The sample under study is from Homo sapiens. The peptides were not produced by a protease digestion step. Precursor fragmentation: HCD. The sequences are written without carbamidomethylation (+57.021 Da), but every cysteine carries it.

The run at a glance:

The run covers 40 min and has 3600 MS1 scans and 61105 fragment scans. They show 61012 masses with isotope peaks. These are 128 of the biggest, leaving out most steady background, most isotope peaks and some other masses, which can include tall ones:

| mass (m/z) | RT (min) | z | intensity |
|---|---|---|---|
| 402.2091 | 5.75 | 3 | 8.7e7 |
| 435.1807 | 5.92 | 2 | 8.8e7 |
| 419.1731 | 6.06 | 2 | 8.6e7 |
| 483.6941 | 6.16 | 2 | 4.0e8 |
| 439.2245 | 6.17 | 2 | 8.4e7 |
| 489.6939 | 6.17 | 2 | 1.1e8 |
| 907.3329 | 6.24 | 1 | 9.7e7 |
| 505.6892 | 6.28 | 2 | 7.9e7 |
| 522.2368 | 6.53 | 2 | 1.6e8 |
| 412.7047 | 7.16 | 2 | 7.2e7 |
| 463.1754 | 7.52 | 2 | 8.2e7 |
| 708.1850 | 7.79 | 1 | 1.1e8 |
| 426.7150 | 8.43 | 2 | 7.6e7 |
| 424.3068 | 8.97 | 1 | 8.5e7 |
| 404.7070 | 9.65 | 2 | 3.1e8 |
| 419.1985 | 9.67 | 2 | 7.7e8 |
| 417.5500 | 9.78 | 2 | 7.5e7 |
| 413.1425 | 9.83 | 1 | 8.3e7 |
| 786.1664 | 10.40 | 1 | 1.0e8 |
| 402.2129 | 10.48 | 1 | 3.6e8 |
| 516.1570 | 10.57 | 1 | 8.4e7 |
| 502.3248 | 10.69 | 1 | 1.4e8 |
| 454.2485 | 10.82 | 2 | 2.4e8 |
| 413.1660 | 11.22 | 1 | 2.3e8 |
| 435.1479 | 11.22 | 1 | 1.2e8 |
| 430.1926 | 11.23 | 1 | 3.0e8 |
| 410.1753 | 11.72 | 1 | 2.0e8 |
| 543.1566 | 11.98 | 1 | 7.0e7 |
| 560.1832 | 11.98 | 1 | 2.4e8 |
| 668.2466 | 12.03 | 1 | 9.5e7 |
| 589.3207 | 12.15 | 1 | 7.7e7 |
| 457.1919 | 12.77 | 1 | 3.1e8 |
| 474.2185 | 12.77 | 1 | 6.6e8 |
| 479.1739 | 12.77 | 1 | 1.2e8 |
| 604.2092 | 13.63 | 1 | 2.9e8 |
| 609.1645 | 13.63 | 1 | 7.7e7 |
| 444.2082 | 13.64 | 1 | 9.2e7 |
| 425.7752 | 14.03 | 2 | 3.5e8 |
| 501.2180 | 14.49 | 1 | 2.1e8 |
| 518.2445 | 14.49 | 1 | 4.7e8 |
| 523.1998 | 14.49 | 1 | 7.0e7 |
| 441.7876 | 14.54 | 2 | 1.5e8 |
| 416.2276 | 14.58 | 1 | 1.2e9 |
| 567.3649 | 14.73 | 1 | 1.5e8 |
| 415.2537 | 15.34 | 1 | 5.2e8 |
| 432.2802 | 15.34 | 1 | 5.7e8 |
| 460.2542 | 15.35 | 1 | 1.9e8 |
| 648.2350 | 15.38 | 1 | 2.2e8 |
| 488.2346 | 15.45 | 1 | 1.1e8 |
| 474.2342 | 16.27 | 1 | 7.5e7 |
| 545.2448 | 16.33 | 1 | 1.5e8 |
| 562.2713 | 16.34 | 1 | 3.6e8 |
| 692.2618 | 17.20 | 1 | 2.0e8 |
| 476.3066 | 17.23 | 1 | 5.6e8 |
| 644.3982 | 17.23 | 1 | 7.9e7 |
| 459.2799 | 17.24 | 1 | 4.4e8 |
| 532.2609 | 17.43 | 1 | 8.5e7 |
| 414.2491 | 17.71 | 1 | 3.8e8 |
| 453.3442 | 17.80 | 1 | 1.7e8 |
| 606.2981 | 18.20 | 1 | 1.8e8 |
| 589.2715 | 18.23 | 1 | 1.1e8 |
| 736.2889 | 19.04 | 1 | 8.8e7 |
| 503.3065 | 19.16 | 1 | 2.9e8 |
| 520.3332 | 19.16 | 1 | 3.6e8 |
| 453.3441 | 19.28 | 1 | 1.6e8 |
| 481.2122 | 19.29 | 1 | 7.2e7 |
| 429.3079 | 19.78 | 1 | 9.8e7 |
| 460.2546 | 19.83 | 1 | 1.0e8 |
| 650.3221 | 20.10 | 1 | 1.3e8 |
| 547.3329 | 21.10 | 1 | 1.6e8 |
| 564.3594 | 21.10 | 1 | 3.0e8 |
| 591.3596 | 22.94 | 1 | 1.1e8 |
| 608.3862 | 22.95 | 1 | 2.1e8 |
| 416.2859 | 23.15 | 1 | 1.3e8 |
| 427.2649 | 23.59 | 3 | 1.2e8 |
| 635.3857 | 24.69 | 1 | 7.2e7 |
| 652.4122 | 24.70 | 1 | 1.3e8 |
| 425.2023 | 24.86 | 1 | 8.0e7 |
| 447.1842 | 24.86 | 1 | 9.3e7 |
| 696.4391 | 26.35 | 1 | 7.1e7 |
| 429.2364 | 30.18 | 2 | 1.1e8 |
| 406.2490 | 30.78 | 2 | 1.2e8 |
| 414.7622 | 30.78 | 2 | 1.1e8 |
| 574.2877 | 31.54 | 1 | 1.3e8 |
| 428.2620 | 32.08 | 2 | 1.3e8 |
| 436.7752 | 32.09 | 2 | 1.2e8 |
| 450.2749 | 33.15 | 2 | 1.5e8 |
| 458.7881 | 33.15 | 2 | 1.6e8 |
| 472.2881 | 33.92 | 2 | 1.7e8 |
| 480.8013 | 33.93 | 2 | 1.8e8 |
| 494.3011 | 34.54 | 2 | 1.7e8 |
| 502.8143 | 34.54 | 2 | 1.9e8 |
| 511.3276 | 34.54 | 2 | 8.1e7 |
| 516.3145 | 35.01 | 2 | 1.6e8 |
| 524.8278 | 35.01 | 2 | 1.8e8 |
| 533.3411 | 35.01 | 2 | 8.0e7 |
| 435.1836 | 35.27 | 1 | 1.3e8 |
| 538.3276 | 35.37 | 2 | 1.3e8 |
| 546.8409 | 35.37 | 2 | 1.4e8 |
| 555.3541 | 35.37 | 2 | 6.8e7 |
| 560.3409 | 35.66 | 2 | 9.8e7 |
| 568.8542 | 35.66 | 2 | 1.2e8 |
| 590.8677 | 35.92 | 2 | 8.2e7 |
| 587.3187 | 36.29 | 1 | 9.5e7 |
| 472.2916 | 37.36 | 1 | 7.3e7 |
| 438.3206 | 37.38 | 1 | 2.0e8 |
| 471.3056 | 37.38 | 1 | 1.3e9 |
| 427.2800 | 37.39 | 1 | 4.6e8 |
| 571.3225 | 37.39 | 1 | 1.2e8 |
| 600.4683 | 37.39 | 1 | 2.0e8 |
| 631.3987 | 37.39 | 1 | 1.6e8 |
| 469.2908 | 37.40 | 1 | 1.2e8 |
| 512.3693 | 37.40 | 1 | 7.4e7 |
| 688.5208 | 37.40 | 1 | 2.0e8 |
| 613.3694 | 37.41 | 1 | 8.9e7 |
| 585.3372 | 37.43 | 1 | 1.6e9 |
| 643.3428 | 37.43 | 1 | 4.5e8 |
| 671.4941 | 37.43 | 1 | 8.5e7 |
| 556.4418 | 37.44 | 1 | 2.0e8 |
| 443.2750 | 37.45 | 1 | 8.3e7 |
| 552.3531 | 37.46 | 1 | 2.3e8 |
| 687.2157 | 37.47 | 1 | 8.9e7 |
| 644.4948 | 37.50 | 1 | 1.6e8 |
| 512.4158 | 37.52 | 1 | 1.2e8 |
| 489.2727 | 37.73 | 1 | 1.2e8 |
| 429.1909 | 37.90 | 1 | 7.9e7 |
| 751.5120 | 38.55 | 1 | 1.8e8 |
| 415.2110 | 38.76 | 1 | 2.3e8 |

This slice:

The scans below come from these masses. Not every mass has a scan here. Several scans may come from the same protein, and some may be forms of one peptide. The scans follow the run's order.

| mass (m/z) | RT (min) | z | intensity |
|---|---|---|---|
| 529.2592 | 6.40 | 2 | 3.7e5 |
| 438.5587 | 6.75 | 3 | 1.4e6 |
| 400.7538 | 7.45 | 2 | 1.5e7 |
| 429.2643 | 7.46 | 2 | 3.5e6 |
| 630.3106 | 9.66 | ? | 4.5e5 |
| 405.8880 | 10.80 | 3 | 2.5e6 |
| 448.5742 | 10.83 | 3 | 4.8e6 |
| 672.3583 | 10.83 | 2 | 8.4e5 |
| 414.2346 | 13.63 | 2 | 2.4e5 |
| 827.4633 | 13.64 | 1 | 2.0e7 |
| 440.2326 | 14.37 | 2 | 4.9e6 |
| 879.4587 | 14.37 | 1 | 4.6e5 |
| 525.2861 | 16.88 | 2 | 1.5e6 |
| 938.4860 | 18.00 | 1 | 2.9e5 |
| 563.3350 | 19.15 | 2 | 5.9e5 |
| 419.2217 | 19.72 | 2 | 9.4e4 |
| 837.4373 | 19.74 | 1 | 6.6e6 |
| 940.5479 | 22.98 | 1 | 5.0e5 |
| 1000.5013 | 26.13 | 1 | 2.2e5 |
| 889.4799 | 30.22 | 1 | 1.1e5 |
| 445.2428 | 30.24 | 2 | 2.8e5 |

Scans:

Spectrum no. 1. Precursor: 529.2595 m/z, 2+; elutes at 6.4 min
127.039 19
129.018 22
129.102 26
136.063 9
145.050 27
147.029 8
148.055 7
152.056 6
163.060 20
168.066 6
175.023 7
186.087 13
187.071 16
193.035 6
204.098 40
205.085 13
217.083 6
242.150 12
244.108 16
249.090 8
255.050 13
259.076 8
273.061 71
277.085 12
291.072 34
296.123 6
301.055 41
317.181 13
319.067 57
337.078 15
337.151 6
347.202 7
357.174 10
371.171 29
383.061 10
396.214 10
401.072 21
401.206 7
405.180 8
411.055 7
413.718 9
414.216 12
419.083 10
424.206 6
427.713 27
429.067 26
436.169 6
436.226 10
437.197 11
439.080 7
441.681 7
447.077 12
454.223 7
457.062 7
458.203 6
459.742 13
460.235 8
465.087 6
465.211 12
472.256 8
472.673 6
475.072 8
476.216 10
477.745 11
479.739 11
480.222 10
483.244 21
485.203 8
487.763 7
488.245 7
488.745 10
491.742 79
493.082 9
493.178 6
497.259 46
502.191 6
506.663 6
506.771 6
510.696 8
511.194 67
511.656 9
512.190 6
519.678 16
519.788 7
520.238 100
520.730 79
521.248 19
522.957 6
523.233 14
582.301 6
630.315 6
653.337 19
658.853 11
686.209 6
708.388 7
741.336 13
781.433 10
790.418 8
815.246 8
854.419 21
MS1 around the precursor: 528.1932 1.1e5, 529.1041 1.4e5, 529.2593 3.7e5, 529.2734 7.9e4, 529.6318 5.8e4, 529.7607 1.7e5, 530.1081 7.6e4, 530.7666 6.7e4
Assignments:
| m/z | ion |
|---|---|
| 204.098 | y2 +QG |
| 317.181 | y3 +L |
| 582.301 | y6 +GAH |
| 653.337 | y7 +A |
| 781.433 | y8 +K |
| 277.085 | b2 +M[Oxidation]E |
| 405.180 | b3 +K |
| 476.216 | b4 +A |
| 741.336 | b7 +GAH |
| 371.171 | b7²⁺ |
| 854.419 | b8 +L |
| 427.713 | b8²⁺ |
| 491.742 | b9²⁺ +Q |
| 186.087 | y2-H2O |
| 187.071 | y2-NH3 |
| 436.226 | y4-H2O |
| 259.076 | b2-H2O |
| 458.203 | b4-H2O |
| 790.418 | b8-CH4SO |
| 249.090 | a2 |
| 497.259 | p-CH4SO²⁺ |
Interpretation: M[Oxidation]EKAGAHLQG (prob. 99%)
Source protein: Glyceraldehyde-3-phosphate dehydrogenase (GAPDH, P04406)

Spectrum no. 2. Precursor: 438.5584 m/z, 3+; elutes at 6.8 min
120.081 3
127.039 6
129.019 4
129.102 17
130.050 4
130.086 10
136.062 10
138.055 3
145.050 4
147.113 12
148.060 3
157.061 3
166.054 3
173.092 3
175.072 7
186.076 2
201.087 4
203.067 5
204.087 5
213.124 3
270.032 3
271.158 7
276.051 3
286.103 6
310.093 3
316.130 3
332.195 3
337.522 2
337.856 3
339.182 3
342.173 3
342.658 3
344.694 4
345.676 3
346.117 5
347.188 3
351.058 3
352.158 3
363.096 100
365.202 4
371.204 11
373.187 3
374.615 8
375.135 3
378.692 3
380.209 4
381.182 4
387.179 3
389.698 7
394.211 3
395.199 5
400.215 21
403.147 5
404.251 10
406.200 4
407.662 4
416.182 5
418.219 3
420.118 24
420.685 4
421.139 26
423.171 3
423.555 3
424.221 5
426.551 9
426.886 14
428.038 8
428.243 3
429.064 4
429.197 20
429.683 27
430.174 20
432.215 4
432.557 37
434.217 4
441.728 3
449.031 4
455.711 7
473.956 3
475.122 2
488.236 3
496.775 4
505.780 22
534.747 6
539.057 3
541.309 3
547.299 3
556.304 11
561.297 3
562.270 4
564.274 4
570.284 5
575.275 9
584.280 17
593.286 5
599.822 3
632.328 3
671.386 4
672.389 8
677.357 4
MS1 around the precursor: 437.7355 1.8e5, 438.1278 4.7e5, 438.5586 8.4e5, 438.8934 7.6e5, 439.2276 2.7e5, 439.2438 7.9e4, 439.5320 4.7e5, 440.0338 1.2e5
Assignments:
| m/z | ion |
|---|---|
| 147.113 | y1 +K |
| 404.251 | y4 +GTV |
| 541.309 | y5 +H |
| 271.158 | y5²⁺ |
| 344.694 | y6²⁺ +F |
| 505.780 | y9²⁺ +HGK |
| 337.522 | y9³⁺ |
| 556.304 | y10²⁺ +T |
| 371.204 | y10³⁺ |
| 599.822 | y11²⁺ +S |
| 400.215 | y11³⁺ |
| 203.067 | b2 +DS |
| 387.179 | b7²⁺ |
| 455.711 | b8²⁺ +H |
| 534.747 | b10²⁺ +GT |
| 584.280 | b11²⁺ +V |
| 129.102 | y1-H2O |
| 130.086 | y1-NH3 |
| 428.243 | y8-H2O²⁺ |
| 496.775 | y9-H2O²⁺ |
| 547.299 | y10-H2O²⁺ |
| 286.103 | b3-H2O |
| 575.275 | b11-H2O²⁺ |
| 175.072 | a2 |
| 432.557 | p-H2O³⁺ |
| 395.199 | int(HGTV) |
| 120.081 | imm F |
| 337.856 | y9³⁺ isotope |
Interpretation: DSTHGKFHGTVK (prob. 99%)
Source protein: Glyceraldehyde-3-phosphate dehydrogenase (GAPDH, P04406)

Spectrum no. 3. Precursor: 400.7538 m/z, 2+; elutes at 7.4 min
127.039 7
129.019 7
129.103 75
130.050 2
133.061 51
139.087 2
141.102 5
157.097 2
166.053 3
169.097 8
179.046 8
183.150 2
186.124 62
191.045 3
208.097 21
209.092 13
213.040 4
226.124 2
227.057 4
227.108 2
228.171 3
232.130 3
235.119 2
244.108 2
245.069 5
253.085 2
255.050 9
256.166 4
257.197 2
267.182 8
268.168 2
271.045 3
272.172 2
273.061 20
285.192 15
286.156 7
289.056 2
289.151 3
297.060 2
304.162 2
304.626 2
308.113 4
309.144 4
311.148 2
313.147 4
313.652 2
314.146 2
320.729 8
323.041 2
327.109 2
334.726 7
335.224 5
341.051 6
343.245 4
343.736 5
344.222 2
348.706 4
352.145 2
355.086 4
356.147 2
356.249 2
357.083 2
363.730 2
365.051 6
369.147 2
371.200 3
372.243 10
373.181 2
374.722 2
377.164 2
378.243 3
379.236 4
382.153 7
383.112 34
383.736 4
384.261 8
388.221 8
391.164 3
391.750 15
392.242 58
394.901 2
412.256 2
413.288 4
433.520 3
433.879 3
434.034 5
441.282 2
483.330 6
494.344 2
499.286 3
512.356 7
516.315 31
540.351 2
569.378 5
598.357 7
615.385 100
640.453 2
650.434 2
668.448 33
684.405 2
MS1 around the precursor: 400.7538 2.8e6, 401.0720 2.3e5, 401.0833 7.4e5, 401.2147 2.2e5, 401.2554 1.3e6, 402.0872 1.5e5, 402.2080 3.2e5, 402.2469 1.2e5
Assignments:
| m/z | ion |
|---|---|
| 133.061 | y1 +N |
| 232.130 | y2 +V |
| 289.151 | y3 +G |
| 388.221 | y4 +V |
| 516.315 | y5 +K |
| 615.385 | y6 +V |
| 372.243 | y7²⁺ +K |
| 186.124 | b2 +GK |
| 285.192 | b3 +V |
| 413.288 | b4 +K |
| 512.356 | b5 +V |
| 569.378 | b6 +G |
| 668.448 | b7 +V |
| 334.726 | b7²⁺ |
| 499.286 | y5-NH3 |
| 598.357 | y6-NH3 |
| 363.730 | y7-NH3²⁺ |
| 169.097 | b2-NH3 |
| 267.182 | b3-H2O |
| 268.168 | b3-NH3 |
| 494.344 | b5-H2O |
| 650.434 | b7-H2O |
| 257.197 | a3 |
| 640.453 | a7 |
| 391.750 | p-H2O²⁺ |
| 392.242 | p-NH3²⁺ |
| 129.103 | int(VG-CO) |
| 157.097 | int(VG) |
| 228.171 | int(KV) |
| 256.166 | int(VGV) |
| 384.261 | int(VKVG) |
| 335.224 | b7²⁺ isotope |
Interpretation: GKVKVGVN (prob. 99%)
Source protein: Glyceraldehyde-3-phosphate dehydrogenase (GAPDH, P04406)

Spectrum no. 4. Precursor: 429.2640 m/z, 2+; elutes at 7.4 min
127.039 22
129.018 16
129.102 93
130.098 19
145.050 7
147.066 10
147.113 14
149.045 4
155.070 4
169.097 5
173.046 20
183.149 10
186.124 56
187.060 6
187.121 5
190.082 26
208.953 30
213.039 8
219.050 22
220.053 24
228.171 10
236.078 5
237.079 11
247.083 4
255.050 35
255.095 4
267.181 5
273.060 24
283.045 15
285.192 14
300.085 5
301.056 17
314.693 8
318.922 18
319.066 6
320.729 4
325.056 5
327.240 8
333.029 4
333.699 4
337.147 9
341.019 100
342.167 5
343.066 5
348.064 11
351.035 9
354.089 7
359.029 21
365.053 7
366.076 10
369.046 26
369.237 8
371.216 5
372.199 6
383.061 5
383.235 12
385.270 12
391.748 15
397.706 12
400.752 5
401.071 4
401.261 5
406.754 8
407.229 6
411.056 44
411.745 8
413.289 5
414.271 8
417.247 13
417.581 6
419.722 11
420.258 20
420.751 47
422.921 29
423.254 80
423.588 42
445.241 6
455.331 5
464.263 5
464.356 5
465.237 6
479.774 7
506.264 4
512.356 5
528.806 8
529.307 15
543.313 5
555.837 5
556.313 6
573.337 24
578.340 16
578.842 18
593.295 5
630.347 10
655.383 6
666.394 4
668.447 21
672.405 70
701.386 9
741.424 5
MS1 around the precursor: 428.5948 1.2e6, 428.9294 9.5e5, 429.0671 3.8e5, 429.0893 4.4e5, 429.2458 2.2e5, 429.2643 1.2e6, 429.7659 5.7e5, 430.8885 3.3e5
Relative to scan 3, this peptide measures about 57.02 Da heavier. Recurring here: scan 3's b2, b3, b4, b5 and b7. Shifted by that mass, divided by the ion's charge: scan 3's y1 to 190.082 (y2 here), y4 to 445.241 (y5 here), y5 to 573.337 (y6 here), y6 to 672.405 (y7 here), y7²⁺ to 400.752 (y8²⁺ here).
Assignments:
| m/z | ion |
|---|---|
| 190.082 | y2 +NG |
| 445.241 | y5 +VGV |
| 573.337 | y6 +K |
| 672.405 | y7 +V |
| 400.752 | y8²⁺ +K |
| 186.124 | b2 +GK |
| 285.192 | b3 +V |
| 413.289 | b4 +K |
| 512.356 | b5 +V |
| 668.447 | b7 +GV |
| 391.748 | b8²⁺ +N |
| 556.313 | y6-NH3 |
| 655.383 | y7-NH3 |
| 169.097 | b2-NH3 |
| 267.181 | b3-H2O |
| 383.235 | b8-NH3²⁺ |
| 420.258 | p-H2O²⁺ |
| 420.751 | p-NH3²⁺ |
| 327.240 | int(VKV) |
| 455.331 | int(KVKV) |
| 401.261 | y8²⁺ isotope |
Interpretation: GKVKVGVNG (prob. 99%)
Source protein: Glyceraldehyde-3-phosphate dehydrogenase (GAPDH, P04406)

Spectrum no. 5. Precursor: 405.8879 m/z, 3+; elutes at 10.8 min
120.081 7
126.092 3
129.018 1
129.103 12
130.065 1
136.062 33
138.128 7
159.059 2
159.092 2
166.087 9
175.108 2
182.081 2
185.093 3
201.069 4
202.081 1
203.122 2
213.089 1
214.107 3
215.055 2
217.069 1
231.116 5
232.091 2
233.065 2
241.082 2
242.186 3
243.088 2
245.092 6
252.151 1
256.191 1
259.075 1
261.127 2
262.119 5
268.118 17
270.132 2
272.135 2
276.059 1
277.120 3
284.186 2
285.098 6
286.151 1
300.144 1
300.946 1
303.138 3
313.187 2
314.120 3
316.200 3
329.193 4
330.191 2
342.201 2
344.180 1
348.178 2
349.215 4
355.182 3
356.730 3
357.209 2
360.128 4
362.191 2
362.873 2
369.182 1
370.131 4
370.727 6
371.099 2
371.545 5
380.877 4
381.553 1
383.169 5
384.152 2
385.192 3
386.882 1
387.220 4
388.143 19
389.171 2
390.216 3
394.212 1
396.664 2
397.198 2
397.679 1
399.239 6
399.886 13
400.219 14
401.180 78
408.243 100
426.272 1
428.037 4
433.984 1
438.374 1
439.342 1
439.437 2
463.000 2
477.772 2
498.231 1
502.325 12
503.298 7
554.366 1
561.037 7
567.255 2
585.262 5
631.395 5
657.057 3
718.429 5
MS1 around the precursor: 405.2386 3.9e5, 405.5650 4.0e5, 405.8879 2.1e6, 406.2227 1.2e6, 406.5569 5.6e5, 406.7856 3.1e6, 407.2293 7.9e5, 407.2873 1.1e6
Assignments:
| m/z | ion |
|---|---|
| 262.119 | y2 +WG |
| 390.216 | y3 +K |
| 503.298 | y4 +I |
| 252.151 | y4²⁺ |
| 631.395 | y5 +K |
| 316.200 | y5²⁺ |
| 718.429 | y6 +S |
| 408.243 | y7²⁺ +P |
| 362.873 | y9³⁺ +RD |
| 286.151 | b2 +ER |
| 401.180 | b3 +D |
| 498.231 | b4 +P |
| 585.262 | b5 +S |
| 477.772 | b8²⁺ +KIK |
| 399.239 | y7-H2O²⁺ |
| 383.169 | b3-H2O |
| 384.152 | b3-NH3 |
| 567.255 | b5-H2O |
| 348.178 | b6-H2O²⁺ |
| 399.886 | p-H2O³⁺ |
| 185.093 | int(PS) |
| 213.089 | int(DP) |
| 242.186 | int(KI) |
| 272.135 | int(RD) |
| 313.187 | int(PSK) |
| 369.182 | int(RDP) |
| 426.272 | int(PSKI) |
| 554.366 | int(PSKIK) |
| 159.092 | imm W |
| 400.219 | p-H2O³⁺ isotope |
Interpretation: ERDPSKIKWG (prob. 99%)
Source protein: Glyceraldehyde-3-phosphate dehydrogenase (GAPDH, P04406)

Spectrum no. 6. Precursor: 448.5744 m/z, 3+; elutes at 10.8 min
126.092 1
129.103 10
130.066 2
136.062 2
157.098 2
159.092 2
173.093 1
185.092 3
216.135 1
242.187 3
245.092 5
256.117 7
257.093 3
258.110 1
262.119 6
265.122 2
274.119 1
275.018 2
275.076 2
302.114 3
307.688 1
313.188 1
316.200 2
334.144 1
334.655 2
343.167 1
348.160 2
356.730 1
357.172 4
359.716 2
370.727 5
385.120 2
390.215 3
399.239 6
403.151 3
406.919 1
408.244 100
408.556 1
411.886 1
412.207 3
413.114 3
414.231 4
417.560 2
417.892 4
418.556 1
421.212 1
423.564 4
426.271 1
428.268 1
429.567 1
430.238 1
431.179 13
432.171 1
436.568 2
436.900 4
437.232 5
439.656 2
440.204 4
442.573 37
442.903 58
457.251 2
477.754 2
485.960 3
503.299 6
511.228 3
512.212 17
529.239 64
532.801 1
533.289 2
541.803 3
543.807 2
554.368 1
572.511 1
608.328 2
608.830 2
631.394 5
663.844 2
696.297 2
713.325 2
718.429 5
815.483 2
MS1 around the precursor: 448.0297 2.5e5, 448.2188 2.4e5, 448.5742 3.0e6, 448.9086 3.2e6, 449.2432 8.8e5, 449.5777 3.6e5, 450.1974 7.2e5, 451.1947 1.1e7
Compared with scan 5, the neutral mass is about 128.06 Da heavier. Recurring here: that scan's y2, y3, y4, y5, y5²⁺, y6 and y7²⁺. Shifted by that mass, divided by the ion's charge: scan 5's b3 to 529.239 (b4 here), b5 to 713.325 (b6 here), b8²⁺ to 541.803 (b9²⁺ here).
Assignments:
| m/z | ion |
|---|---|
| 262.119 | y2 +WG |
| 390.215 | y3 +K |
| 503.299 | y4 +I |
| 631.394 | y5 +K |
| 316.200 | y5²⁺ |
| 718.429 | y6 +S |
| 359.716 | y6²⁺ |
| 815.483 | y7 +P |
| 408.244 | y7²⁺ |
| 543.807 | y9²⁺ +RD |
| 608.328 | y10²⁺ +E |
| 258.110 | b2 +QE |
| 529.239 | b4 +RD |
| 265.122 | b4²⁺ |
| 713.325 | b6 +PS |
| 421.212 | b7²⁺ +K |
| 477.754 | b8²⁺ +I |
| 541.803 | b9²⁺ +K |
| 307.688 | y5-NH3²⁺ |
| 399.239 | y7-H2O²⁺ |
| 511.228 | b4-H2O |
| 512.212 | b4-NH3 |
| 256.117 | b4-H2O²⁺ |
| 696.297 | b6-NH3 |
| 348.160 | b6-H2O²⁺ |
| 412.207 | b7-H2O²⁺ |
| 532.801 | b9-H2O²⁺ |
| 533.289 | b9-NH3²⁺ |
| 442.573 | p-H2O³⁺ |
| 442.903 | p-NH3³⁺ |
| 157.098 | int(PS-CO) |
| 185.092 | int(PS) |
| 216.135 | int(SK) |
| 242.187 | int(KI) |
| 313.188 | int(PSK) |
| 426.271 | int(PSKI) |
| 428.268 | int(IKW) |
| 554.368 | int(PSKIK) |
| 159.092 | imm W |
| 608.830 | y10²⁺ isotope |
Interpretation: QERDPSKIKWG (prob. 99%)
Source protein: Glyceraldehyde-3-phosphate dehydrogenase (GAPDH, P04406)

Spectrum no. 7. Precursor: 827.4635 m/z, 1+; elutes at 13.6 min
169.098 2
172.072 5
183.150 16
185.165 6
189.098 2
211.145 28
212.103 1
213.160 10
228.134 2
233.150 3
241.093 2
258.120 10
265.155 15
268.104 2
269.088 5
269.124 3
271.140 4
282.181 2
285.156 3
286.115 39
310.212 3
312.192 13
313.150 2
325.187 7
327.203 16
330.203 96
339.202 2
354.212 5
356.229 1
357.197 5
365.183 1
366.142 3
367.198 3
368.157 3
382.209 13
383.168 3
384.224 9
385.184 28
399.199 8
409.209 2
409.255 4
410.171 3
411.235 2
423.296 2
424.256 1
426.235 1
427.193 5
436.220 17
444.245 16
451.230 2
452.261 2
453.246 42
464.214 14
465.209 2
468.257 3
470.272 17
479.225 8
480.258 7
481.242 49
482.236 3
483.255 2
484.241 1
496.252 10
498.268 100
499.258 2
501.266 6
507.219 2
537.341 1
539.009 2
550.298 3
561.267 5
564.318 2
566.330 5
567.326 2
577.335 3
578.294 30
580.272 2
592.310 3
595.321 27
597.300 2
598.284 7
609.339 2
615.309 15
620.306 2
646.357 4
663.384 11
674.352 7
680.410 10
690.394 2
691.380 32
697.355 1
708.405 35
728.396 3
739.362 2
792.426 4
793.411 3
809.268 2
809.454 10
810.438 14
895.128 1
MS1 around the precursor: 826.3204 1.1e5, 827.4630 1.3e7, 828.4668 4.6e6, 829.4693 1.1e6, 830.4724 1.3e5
Assignments:
| m/z | ion |
|---|---|
| 233.150 | y2 +IT |
| 330.203 | y3 +P |
| 444.245 | y4 +N |
| 501.266 | y5 +G |
| 615.309 | y6 +N |
| 728.396 | y7 +I |
| 213.160 | b2 +VI |
| 327.203 | b3 +N |
| 384.224 | b4 +G |
| 498.268 | b5 +N |
| 595.321 | b6 +P |
| 708.405 | b7 +I |
| 312.192 | y3-H2O |
| 426.235 | y4-H2O |
| 483.255 | y5-H2O |
| 484.241 | y5-NH3 |
| 597.300 | y6-H2O |
| 598.284 | y6-NH3 |
| 367.198 | b4-NH3 |
| 480.258 | b5-H2O |
| 481.242 | b5-NH3 |
| 578.294 | b6-NH3 |
| 690.394 | b7-H2O |
| 691.380 | b7-NH3 |
| 185.165 | a2 |
| 356.229 | a4 |
| 470.272 | a5 |
| 567.326 | a6 |
| 680.410 | a7 |
| 809.454 | p-H2O |
| 810.438 | p-NH3 |
| 172.072 | int(NG) |
| 183.150 | int(PI-CO) |
| 211.145 | int(PI) |
| 212.103 | int(NP) |
| 228.134 | int(IN) |
| 269.124 | int(GNP) |
| 285.156 | int(ING) |
| 286.115 | int(NGN) |
| 325.187 | int(NPI) |
| 382.209 | int(GNPI) |
| 383.168 | int(NGNP) |
| 399.199 | int(INGN) |
Interpretation: VINGNPIT (prob. 99%)
Source protein: Glyceraldehyde-3-phosphate dehydrogenase (GAPDH, P04406)

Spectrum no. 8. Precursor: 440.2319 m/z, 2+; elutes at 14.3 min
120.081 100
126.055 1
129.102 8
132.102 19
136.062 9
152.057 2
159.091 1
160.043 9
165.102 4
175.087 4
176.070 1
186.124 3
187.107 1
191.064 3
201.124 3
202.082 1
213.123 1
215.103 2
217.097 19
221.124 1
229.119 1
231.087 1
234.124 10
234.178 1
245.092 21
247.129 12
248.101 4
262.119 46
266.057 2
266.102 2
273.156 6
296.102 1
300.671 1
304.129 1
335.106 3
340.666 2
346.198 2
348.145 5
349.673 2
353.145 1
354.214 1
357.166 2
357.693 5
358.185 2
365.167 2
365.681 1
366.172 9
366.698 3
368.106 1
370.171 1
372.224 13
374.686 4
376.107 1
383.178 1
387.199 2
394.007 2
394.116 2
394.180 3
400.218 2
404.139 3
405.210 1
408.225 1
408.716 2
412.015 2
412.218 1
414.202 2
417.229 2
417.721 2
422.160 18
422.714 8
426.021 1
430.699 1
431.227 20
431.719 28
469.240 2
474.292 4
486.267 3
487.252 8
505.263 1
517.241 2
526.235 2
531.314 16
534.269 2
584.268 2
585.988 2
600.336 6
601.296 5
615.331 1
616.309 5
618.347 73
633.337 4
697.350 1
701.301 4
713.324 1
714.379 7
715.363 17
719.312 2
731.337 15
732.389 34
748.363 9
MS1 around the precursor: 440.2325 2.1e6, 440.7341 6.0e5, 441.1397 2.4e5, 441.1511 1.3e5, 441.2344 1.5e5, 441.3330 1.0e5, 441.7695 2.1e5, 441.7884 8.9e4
Assignments:
| m/z | ion |
|---|---|
| 132.102 | y1 +I |
| 247.129 | y2 +D |
| 346.198 | y3 +V |
| 474.292 | y4 +K |
| 531.314 | y5 +G |
| 618.347 | y6 +S |
| 732.389 | y7 +N |
| 366.698 | y7²⁺ |
| 262.119 | b2 +FN |
| 534.269 | b5 +SGK |
| 633.337 | b6 +V |
| 748.363 | b7 +D |
| 374.686 | b7²⁺ |
| 229.119 | y2-H2O |
| 600.336 | y6-H2O |
| 300.671 | y6-H2O²⁺ |
| 714.379 | y7-H2O |
| 715.363 | y7-NH3 |
| 357.693 | y7-H2O²⁺ |
| 358.185 | y7-NH3²⁺ |
| 245.092 | b2-NH3 |
| 517.241 | b5-NH3 |
| 615.331 | b6-H2O |
| 616.309 | b6-NH3 |
| 731.337 | b7-NH3 |
| 365.681 | b7-H2O²⁺ |
| 366.172 | b7-NH3²⁺ |
| 234.124 | a2 |
| 431.227 | p-H2O²⁺ |
| 431.719 | p-NH3²⁺ |
| 186.124 | int(GK) |
| 187.107 | int(VD-CO) |
| 202.082 | int(NS) |
| 215.103 | int(VD) |
| 273.156 | int(SGK) |
| 372.224 | int(SGKV) |
| 387.199 | int(NSGK) |
| 400.218 | int(GKVD) |
| 120.081 | imm F |
Interpretation: FNSGKVDI (prob. 99%)
Source protein: Glyceraldehyde-3-phosphate dehydrogenase (GAPDH, P04406)

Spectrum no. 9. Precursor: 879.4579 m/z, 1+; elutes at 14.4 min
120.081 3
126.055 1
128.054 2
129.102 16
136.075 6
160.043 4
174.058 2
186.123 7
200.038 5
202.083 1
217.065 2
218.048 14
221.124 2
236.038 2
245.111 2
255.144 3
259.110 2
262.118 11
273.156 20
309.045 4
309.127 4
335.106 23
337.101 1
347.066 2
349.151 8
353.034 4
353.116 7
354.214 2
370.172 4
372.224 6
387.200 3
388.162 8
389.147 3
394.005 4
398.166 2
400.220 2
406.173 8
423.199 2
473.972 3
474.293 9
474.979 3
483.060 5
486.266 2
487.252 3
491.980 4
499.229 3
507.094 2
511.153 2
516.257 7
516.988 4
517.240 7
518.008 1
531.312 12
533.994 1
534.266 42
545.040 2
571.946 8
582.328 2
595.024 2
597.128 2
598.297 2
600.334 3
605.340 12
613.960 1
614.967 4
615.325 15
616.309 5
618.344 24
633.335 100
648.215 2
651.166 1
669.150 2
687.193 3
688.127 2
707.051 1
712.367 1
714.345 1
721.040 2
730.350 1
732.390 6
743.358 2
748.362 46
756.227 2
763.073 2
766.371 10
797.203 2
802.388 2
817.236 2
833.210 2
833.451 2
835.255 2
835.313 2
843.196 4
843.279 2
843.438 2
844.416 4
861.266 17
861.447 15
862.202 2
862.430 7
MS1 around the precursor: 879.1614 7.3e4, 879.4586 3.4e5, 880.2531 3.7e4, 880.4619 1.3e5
The same neutral mass as scan 8, at another charge and at about the same time. The peaks in common include that scan's b2, b5, b6, b7, y4, y5, y6 and y7.
Assignments:
| m/z | ion |
|---|---|
| 474.293 | y4 |
| 531.312 | y5 +G |
| 618.344 | y6 +S |
| 732.390 | y7 +N |
| 262.118 | b2 +FN |
| 349.151 | b3 +S |
| 406.173 | b4 +G |
| 534.266 | b5 +K |
| 633.335 | b6 +V |
| 748.362 | b7 +D |
| 600.334 | y6-H2O |
| 388.162 | b4-H2O |
| 389.147 | b4-NH3 |
| 516.257 | b5-H2O |
| 517.240 | b5-NH3 |
| 615.325 | b6-H2O |
| 616.309 | b6-NH3 |
| 730.350 | b7-H2O |
| 605.340 | a6 |
| 861.447 | p-H2O |
| 862.430 | p-NH3 |
| 186.123 | int(GK) |
| 202.083 | int(NS) |
| 255.144 | int(SGK-H2O) |
| 273.156 | int(SGK) |
| 372.224 | int(SGKV) |
| 387.200 | int(NSGK) |
| 400.220 | int(GKVD) |
| 120.081 | imm F |
Interpretation: FNSGKVDI (prob. 99%)
Source protein: Glyceraldehyde-3-phosphate dehydrogenase (GAPDH, P04406)

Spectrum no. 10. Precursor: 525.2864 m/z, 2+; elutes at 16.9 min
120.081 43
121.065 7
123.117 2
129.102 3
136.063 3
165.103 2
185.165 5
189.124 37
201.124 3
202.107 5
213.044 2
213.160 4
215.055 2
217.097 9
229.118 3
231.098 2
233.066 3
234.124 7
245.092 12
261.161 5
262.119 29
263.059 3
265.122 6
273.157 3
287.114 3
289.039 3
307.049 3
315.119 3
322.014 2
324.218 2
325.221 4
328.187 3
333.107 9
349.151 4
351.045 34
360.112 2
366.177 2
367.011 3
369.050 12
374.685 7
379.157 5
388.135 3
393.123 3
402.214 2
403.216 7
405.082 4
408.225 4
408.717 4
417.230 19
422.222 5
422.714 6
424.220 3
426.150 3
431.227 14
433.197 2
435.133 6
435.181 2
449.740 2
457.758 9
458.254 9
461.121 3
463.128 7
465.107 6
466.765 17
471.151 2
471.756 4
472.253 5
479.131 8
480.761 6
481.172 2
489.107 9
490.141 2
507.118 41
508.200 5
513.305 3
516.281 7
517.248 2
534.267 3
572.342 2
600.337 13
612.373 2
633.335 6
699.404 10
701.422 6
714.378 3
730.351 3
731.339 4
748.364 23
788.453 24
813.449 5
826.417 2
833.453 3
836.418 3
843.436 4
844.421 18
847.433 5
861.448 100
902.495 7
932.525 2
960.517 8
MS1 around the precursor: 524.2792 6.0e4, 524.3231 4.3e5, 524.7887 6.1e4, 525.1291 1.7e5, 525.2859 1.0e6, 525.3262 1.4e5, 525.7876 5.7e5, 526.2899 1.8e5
Relative to scan 9, the neutral mass is about 170.11 Da heavier. Recurring here: scan 9's b2, b3, b5, b6 and b7. Shifted by that mass: that scan's y5 to 701.422 (y7 here), y6 to 788.453 (y8 here), y7 to 902.495 (y9 here).
Assignments:
| m/z | ion |
|---|---|
| 189.124 | y2 +VA |
| 701.422 | y7 |
| 788.453 | y8 +S |
| 902.495 | y9 +N |
| 262.119 | b2 +FN |
| 349.151 | b3 +S |
| 534.267 | b5 +GK |
| 633.335 | b6 +V |
| 748.364 | b7 +D |
| 374.685 | b7²⁺ |
| 861.448 | b8 +I |
| 431.227 | b8²⁺ |
| 960.517 | b9 +V |
| 480.761 | b9²⁺ |
| 245.092 | b2-NH3 |
| 730.351 | b7-H2O |
| 731.339 | b7-NH3 |
| 843.436 | b8-H2O |
| 844.421 | b8-NH3 |
| 422.222 | b8-H2O²⁺ |
| 422.714 | b8-NH3²⁺ |
| 471.756 | b9-H2O²⁺ |
| 472.253 | b9-NH3²⁺ |
| 234.124 | a2 |
| 833.453 | a8 |
| 932.525 | a9 |
| 516.281 | p-H2O²⁺ |
| 185.165 | int(IV-CO) |
| 201.124 | int(DI-CO) |
| 213.160 | int(IV) |
| 229.118 | int(DI) |
| 273.157 | int(SGK) |
| 328.187 | int(VDI) |
| 120.081 | imm F |
Interpretation: FNSGKVDIVA (prob. 99%)
Source protein: Glyceraldehyde-3-phosphate dehydrogenase (GAPDH, P04406)

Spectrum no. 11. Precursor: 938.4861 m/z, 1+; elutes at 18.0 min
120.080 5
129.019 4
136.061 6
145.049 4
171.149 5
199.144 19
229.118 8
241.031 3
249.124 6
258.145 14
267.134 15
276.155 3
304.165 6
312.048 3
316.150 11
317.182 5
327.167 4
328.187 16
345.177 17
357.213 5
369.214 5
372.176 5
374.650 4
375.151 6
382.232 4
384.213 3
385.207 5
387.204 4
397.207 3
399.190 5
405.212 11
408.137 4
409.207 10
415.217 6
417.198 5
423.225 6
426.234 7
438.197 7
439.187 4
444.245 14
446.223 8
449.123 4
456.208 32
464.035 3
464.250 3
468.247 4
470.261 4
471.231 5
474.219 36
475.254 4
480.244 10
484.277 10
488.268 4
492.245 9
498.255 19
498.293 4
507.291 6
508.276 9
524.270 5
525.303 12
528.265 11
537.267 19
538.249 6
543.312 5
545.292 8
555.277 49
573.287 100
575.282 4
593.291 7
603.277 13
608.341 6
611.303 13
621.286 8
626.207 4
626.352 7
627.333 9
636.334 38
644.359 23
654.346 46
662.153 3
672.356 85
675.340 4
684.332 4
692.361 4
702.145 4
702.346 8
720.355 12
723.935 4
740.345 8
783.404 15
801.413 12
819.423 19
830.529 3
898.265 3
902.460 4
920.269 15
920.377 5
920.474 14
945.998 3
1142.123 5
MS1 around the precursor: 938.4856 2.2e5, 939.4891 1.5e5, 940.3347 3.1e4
Assignments:
| m/z | ion |
|---|---|
| 267.134 | y2 +FT |
| 423.225 | y4 +GV |
| 524.270 | y5 +T |
| 611.303 | y6 +S |
| 740.345 | y7 +E |
| 199.144 | b2 +VV |
| 328.187 | b3 +E |
| 415.217 | b4 +S |
| 573.287 | b6 +TG |
| 672.356 | b7 +V |
| 819.423 | b8 +F |
| 249.124 | y2-H2O |
| 405.212 | y4-H2O |
| 593.291 | y6-H2O |
| 397.207 | b4-H2O |
| 498.255 | b5-H2O |
| 555.277 | b6-H2O |
| 654.346 | b7-H2O |
| 801.413 | b8-H2O |
| 171.149 | a2 |
| 545.292 | a6 |
| 644.359 | a7 |
| 920.474 | p-H2O |
| 229.118 | int(VE) |
| 258.145 | int(TGV) |
| 304.165 | int(GVF) |
| 316.150 | int(VES) |
| 345.177 | int(STGV) |
| 375.151 | int(ESTG) |
| 417.198 | int(VEST) |
| 120.080 | imm F |
Interpretation: VVESTGVFT (prob. 99%)
Source protein: Glyceraldehyde-3-phosphate dehydrogenase (GAPDH, P04406)

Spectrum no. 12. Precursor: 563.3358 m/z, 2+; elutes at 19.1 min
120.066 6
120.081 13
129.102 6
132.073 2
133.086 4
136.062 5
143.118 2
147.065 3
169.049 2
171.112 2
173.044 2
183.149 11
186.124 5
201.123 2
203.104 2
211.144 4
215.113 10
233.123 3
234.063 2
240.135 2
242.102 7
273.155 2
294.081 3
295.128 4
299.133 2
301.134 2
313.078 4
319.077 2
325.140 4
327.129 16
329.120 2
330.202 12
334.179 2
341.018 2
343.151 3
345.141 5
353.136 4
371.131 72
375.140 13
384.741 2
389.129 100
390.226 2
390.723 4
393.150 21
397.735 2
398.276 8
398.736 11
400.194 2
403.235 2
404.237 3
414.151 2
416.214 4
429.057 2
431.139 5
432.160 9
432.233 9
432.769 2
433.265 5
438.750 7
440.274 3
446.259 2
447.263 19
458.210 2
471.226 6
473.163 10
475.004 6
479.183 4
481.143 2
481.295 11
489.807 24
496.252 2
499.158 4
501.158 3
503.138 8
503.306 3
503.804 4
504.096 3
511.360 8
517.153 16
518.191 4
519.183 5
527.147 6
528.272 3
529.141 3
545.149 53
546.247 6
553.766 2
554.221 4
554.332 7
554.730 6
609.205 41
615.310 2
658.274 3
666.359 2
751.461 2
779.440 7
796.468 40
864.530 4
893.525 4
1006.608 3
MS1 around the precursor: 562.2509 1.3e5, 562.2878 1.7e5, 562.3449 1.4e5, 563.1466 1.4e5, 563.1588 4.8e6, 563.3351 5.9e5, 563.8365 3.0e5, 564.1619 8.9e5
Compared with scan 7, the neutral mass is about 298.20 Da heavier. The peaks in common include that scan's y3 and y6. Shifted by that mass: that scan's b2 to 511.360 (b5 here), b5 to 796.468 (b8 here), b6 to 893.525 (b9 here), b7 to 1006.608 (b10 here).
Assignments:
| m/z | ion |
|---|---|
| 120.066 | y1 +T |
| 330.202 | y3 +PI |
| 615.310 | y6 +NGN |
| 186.124 | b2 +GK |
| 398.276 | b4 +LV |
| 511.360 | b5 +I |
| 796.468 | b8 +NGN |
| 398.736 | b8²⁺ |
| 893.525 | b9 +P |
| 447.263 | b9²⁺ |
| 1006.608 | b10 +I |
| 503.804 | b10²⁺ |
| 779.440 | b8-NH3 |
| 390.226 | b8-NH3²⁺ |
| 438.750 | b9-NH3²⁺ |
| 554.332 | p-H2O²⁺ |
Interpretation: GKLVINGNPIT (prob. 99%)
Source protein: Glyceraldehyde-3-phosphate dehydrogenase (GAPDH, P04406)

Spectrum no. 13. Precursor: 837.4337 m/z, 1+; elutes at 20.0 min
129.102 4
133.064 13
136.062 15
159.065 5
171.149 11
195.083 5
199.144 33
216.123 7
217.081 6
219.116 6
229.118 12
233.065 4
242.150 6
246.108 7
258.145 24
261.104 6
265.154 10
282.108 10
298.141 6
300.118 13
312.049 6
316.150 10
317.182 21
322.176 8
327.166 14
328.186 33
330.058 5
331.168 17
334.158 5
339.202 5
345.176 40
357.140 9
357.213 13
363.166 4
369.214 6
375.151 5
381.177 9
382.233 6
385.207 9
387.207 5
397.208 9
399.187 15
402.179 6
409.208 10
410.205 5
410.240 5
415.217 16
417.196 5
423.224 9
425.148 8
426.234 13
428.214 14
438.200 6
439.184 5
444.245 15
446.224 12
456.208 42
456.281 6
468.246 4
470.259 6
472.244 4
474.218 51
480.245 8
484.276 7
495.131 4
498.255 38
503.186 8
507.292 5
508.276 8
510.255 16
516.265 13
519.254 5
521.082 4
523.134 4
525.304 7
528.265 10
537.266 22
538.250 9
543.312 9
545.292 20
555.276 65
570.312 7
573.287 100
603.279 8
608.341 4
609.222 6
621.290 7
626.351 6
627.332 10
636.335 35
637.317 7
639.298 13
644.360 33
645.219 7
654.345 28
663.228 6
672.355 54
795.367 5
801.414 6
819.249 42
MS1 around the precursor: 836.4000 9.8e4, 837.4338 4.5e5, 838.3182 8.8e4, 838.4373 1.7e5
Relative to scan 11, this peptide measures about 101.05 Da lighter. The peaks in common include that scan's b2, b3, b4, b6 and b7. Shifted by that mass: that scan's y4 to 322.176 (y3 here), y5 to 423.224 (y4 here), y6 to 510.255 (y5 here), y7 to 639.298 (y6 here).
Assignments:
| m/z | ion |
|---|---|
| 265.154 | y2 +VF |
| 322.176 | y3 +G |
| 423.224 | y4 +T |
| 510.255 | y5 +S |
| 639.298 | y6 +E |
| 199.144 | b2 +VV |
| 328.186 | b3 +E |
| 415.217 | b4 +S |
| 516.265 | b5 +T |
| 573.287 | b6 +G |
| 672.355 | b7 +V |
| 621.290 | y6-H2O |
| 397.208 | b4-H2O |
| 498.255 | b5-H2O |
| 555.276 | b6-H2O |
| 654.345 | b7-H2O |
| 171.149 | a2 |
| 545.292 | a6 |
| 644.360 | a7 |
| 246.108 | int(STG) |
| 258.145 | int(TGV) |
| 298.141 | int(VES-H2O) |
| 316.150 | int(VES) |
| 345.176 | int(STGV) |
| 375.151 | int(ESTG) |
| 417.196 | int(VEST) |
Interpretation: VVESTGVF (prob. 99%)
Source protein: Glyceraldehyde-3-phosphate dehydrogenase (GAPDH, P04406)

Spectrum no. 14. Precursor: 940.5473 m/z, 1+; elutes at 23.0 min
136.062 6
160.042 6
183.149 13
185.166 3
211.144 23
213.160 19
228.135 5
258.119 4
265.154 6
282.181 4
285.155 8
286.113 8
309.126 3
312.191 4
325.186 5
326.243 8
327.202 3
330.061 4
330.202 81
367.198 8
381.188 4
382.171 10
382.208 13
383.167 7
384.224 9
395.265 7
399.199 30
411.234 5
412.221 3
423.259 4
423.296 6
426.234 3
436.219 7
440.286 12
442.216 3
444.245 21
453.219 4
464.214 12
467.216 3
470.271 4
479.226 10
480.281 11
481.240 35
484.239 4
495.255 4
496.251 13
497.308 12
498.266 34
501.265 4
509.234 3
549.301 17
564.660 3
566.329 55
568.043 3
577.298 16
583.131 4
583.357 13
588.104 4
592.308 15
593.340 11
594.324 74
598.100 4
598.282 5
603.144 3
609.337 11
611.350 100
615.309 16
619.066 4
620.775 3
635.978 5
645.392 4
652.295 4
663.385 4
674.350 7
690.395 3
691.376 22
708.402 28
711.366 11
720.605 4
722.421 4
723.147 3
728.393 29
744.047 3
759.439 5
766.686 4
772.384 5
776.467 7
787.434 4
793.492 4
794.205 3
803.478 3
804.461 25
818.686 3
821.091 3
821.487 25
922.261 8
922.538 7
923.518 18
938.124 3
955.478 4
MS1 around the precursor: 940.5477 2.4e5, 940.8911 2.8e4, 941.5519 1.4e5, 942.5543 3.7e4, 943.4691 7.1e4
Relative to scan 7, the neutral mass is about 113.08 Da heavier. Shared peaks include scan 7's y3, y4, y5, y6 and y7. Shifted by that mass: that scan's b2 to 326.243 (b3 here), b3 to 440.286 (b4 here), b4 to 497.308 (b5 here), b5 to 611.350 (b6 here), b6 to 708.402 (b7 here).
Assignments:
| m/z | ion |
|---|---|
| 330.202 | y3 +PIT |
| 444.245 | y4 +N |
| 501.265 | y5 +G |
| 615.309 | y6 +N |
| 728.393 | y7 +I |
| 213.160 | b2 +LV |
| 326.243 | b3 +I |
| 440.286 | b4 +N |
| 497.308 | b5 +G |
| 611.350 | b6 +N |
| 708.402 | b7 +P |
| 821.487 | b8 +I |
| 312.191 | y3-H2O |
| 426.234 | y4-H2O |
| 484.239 | y5-NH3 |
| 598.282 | y6-NH3 |
| 711.366 | y7-NH3 |
| 423.259 | b4-NH3 |
| 480.281 | b5-NH3 |
| 593.340 | b6-H2O |
| 594.324 | b6-NH3 |
| 690.395 | b7-H2O |
| 691.376 | b7-NH3 |
| 803.478 | b8-H2O |
| 804.461 | b8-NH3 |
| 185.166 | a2 |
| 583.357 | a6 |
| 793.492 | a8 |
| 922.538 | p-H2O |
| 923.518 | p-NH3 |
| 183.149 | int(PI-CO) |
| 211.144 | int(PI) |
| 228.135 | int(IN) |
| 285.155 | int(ING) |
| 286.113 | int(NGN) |
| 325.186 | int(NPI) |
| 327.202 | int(VIN) |
| 382.208 | int(GNPI) |
| 383.167 | int(NGNP) |
| 384.224 | int(VING) |
| 399.199 | int(INGN) |
Interpretation: LVINGNPIT (prob. 99%)
Source protein: Glyceraldehyde-3-phosphate dehydrogenase (GAPDH, P04406)

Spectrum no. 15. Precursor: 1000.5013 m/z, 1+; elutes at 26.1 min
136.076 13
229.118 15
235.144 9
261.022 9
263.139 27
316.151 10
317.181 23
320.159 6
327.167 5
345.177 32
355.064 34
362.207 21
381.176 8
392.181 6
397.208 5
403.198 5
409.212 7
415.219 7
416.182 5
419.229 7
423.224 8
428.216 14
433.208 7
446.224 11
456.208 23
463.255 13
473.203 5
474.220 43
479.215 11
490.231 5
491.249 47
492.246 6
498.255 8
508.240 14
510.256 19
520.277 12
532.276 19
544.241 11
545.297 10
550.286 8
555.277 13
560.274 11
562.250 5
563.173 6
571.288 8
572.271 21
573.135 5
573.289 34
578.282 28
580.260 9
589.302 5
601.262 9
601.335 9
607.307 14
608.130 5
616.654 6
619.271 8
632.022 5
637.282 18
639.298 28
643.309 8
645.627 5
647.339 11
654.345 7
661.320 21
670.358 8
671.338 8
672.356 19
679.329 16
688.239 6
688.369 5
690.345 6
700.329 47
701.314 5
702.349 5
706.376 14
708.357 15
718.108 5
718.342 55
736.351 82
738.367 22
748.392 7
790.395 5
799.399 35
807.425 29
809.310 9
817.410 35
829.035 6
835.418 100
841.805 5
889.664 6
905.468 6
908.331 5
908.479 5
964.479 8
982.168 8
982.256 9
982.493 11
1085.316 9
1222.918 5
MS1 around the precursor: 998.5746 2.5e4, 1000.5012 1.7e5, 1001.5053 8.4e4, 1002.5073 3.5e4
Against scan 13, this peptide measures about 163.07 Da heavier. Recurring here: that scan's y4, y5 and y6. Shifted by that mass: scan 13's b2 to 362.207 (b3 here), b3 to 491.249 (b4 here), b4 to 578.282 (b5 here), b5 to 679.329 (b6 here), b6 to 736.351 (b7 here).
Assignments:
| m/z | ion |
|---|---|
| 423.224 | y4 |
| 510.256 | y5 +S |
| 639.298 | y6 +E |
| 738.367 | y7 +V |
| 263.139 | b2 +YV |
| 362.207 | b3 +V |
| 491.249 | b4 +E |
| 578.282 | b5 +S |
| 679.329 | b6 +T |
| 736.351 | b7 +G |
| 835.418 | b8 +V |
| 492.246 | y5-H2O |
| 560.274 | b5-H2O |
| 661.320 | b6-H2O |
| 718.342 | b7-H2O |
| 817.410 | b8-H2O |
| 235.144 | a2 |
| 463.255 | a4 |
| 550.286 | a5 |
| 708.357 | a7 |
| 807.425 | a8 |
| 982.493 | p-H2O |
| 316.151 | int(VES) |
| 345.177 | int(STGV) |
| 415.219 | int(VVES) |
| 136.076 | imm Y |
Interpretation: YVVESTGVF (prob. 99%)
Source protein: Glyceraldehyde-3-phosphate dehydrogenase (GAPDH, P04406)

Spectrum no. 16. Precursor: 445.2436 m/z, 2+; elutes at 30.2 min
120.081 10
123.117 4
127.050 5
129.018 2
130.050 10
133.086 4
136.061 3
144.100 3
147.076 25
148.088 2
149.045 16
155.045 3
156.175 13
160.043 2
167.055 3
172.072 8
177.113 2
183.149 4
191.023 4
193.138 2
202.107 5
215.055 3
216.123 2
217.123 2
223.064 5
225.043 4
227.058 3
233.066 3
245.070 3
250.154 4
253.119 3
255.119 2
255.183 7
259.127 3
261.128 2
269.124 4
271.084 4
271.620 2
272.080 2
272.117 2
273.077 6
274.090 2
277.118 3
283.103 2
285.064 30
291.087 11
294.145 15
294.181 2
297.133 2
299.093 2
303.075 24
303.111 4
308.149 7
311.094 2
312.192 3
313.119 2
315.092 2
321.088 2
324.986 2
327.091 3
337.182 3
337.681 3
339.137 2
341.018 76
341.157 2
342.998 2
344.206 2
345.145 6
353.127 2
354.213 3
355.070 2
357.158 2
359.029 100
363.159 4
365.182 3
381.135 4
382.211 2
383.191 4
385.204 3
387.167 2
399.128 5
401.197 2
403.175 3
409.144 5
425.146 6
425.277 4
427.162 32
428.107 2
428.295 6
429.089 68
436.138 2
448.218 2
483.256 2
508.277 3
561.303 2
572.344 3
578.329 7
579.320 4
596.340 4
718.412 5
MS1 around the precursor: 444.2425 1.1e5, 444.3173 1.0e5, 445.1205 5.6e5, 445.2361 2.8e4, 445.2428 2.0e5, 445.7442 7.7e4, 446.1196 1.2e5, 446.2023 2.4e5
Assignments:
| m/z | ion |
|---|---|
| 147.076 | y1 +Q |
| 294.145 | y2 +F |
| 508.277 | y4 +TI |
| 718.412 | y6 +PI |
| 172.072 | b2 +GN |
| 269.124 | b3 +P |
| 382.211 | b4 +I |
| 483.256 | b5 +T |
| 596.340 | b6 +I |
| 130.050 | y1-NH3 |
| 277.118 | y2-NH3 |
| 155.045 | b2-NH3 |
| 365.182 | b4-NH3 |
| 578.329 | b6-H2O |
| 354.213 | a4 |
| 120.081 | imm F |
Interpretation: GNPITIFQ (prob. 99%)
Source protein: Glyceraldehyde-3-phosphate dehydrogenase (GAPDH, P04406)

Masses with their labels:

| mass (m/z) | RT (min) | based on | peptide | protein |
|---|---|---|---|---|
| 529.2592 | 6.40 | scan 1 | M[Oxidation]EKAGAHLQG | GAPDH |
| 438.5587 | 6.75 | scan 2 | DSTHGKFHGTVK | GAPDH |
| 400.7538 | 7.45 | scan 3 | GKVKVGVN | GAPDH |
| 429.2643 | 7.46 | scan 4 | GKVKVGVNG | GAPDH |
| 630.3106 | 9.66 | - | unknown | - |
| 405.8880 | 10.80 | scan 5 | ERDPSKIKWG | GAPDH |
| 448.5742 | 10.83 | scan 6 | QERDPSKIKWG | GAPDH |
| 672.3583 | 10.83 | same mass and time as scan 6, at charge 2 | QERDPSKIKWG | GAPDH |
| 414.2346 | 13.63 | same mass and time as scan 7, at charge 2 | VINGNPIT | GAPDH |
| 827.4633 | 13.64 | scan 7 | VINGNPIT | GAPDH |
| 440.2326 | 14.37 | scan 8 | FNSGKVDI | GAPDH |
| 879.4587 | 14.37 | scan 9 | FNSGKVDI | GAPDH |
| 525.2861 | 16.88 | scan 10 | FNSGKVDIVA | GAPDH |
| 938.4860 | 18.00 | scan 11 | VVESTGVFT | GAPDH |
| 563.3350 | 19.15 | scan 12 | GKLVINGNPIT | GAPDH |
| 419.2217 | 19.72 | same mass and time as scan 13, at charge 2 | VVESTGVF | GAPDH |
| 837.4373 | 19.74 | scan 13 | VVESTGVF | GAPDH |
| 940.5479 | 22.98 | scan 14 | LVINGNPIT | GAPDH |
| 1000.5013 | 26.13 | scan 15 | YVVESTGVF | GAPDH |
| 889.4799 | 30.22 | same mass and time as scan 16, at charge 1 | GNPITIFQ | GAPDH |
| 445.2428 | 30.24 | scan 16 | GNPITIFQ | GAPDH |

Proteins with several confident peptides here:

- Scans 1, 2, 3, 4, 5, 6, 7, 8, 9, 10, 11, 12, 13, 14, 15 and 16: 15 peptides of Glyceraldehyde-3-phosphate dehydrogenase (GAPDH, P04406). These scans cover residues 2-10, 23-32, 50-61, 65-88, 94-103 and 105-114 of its 335 residues.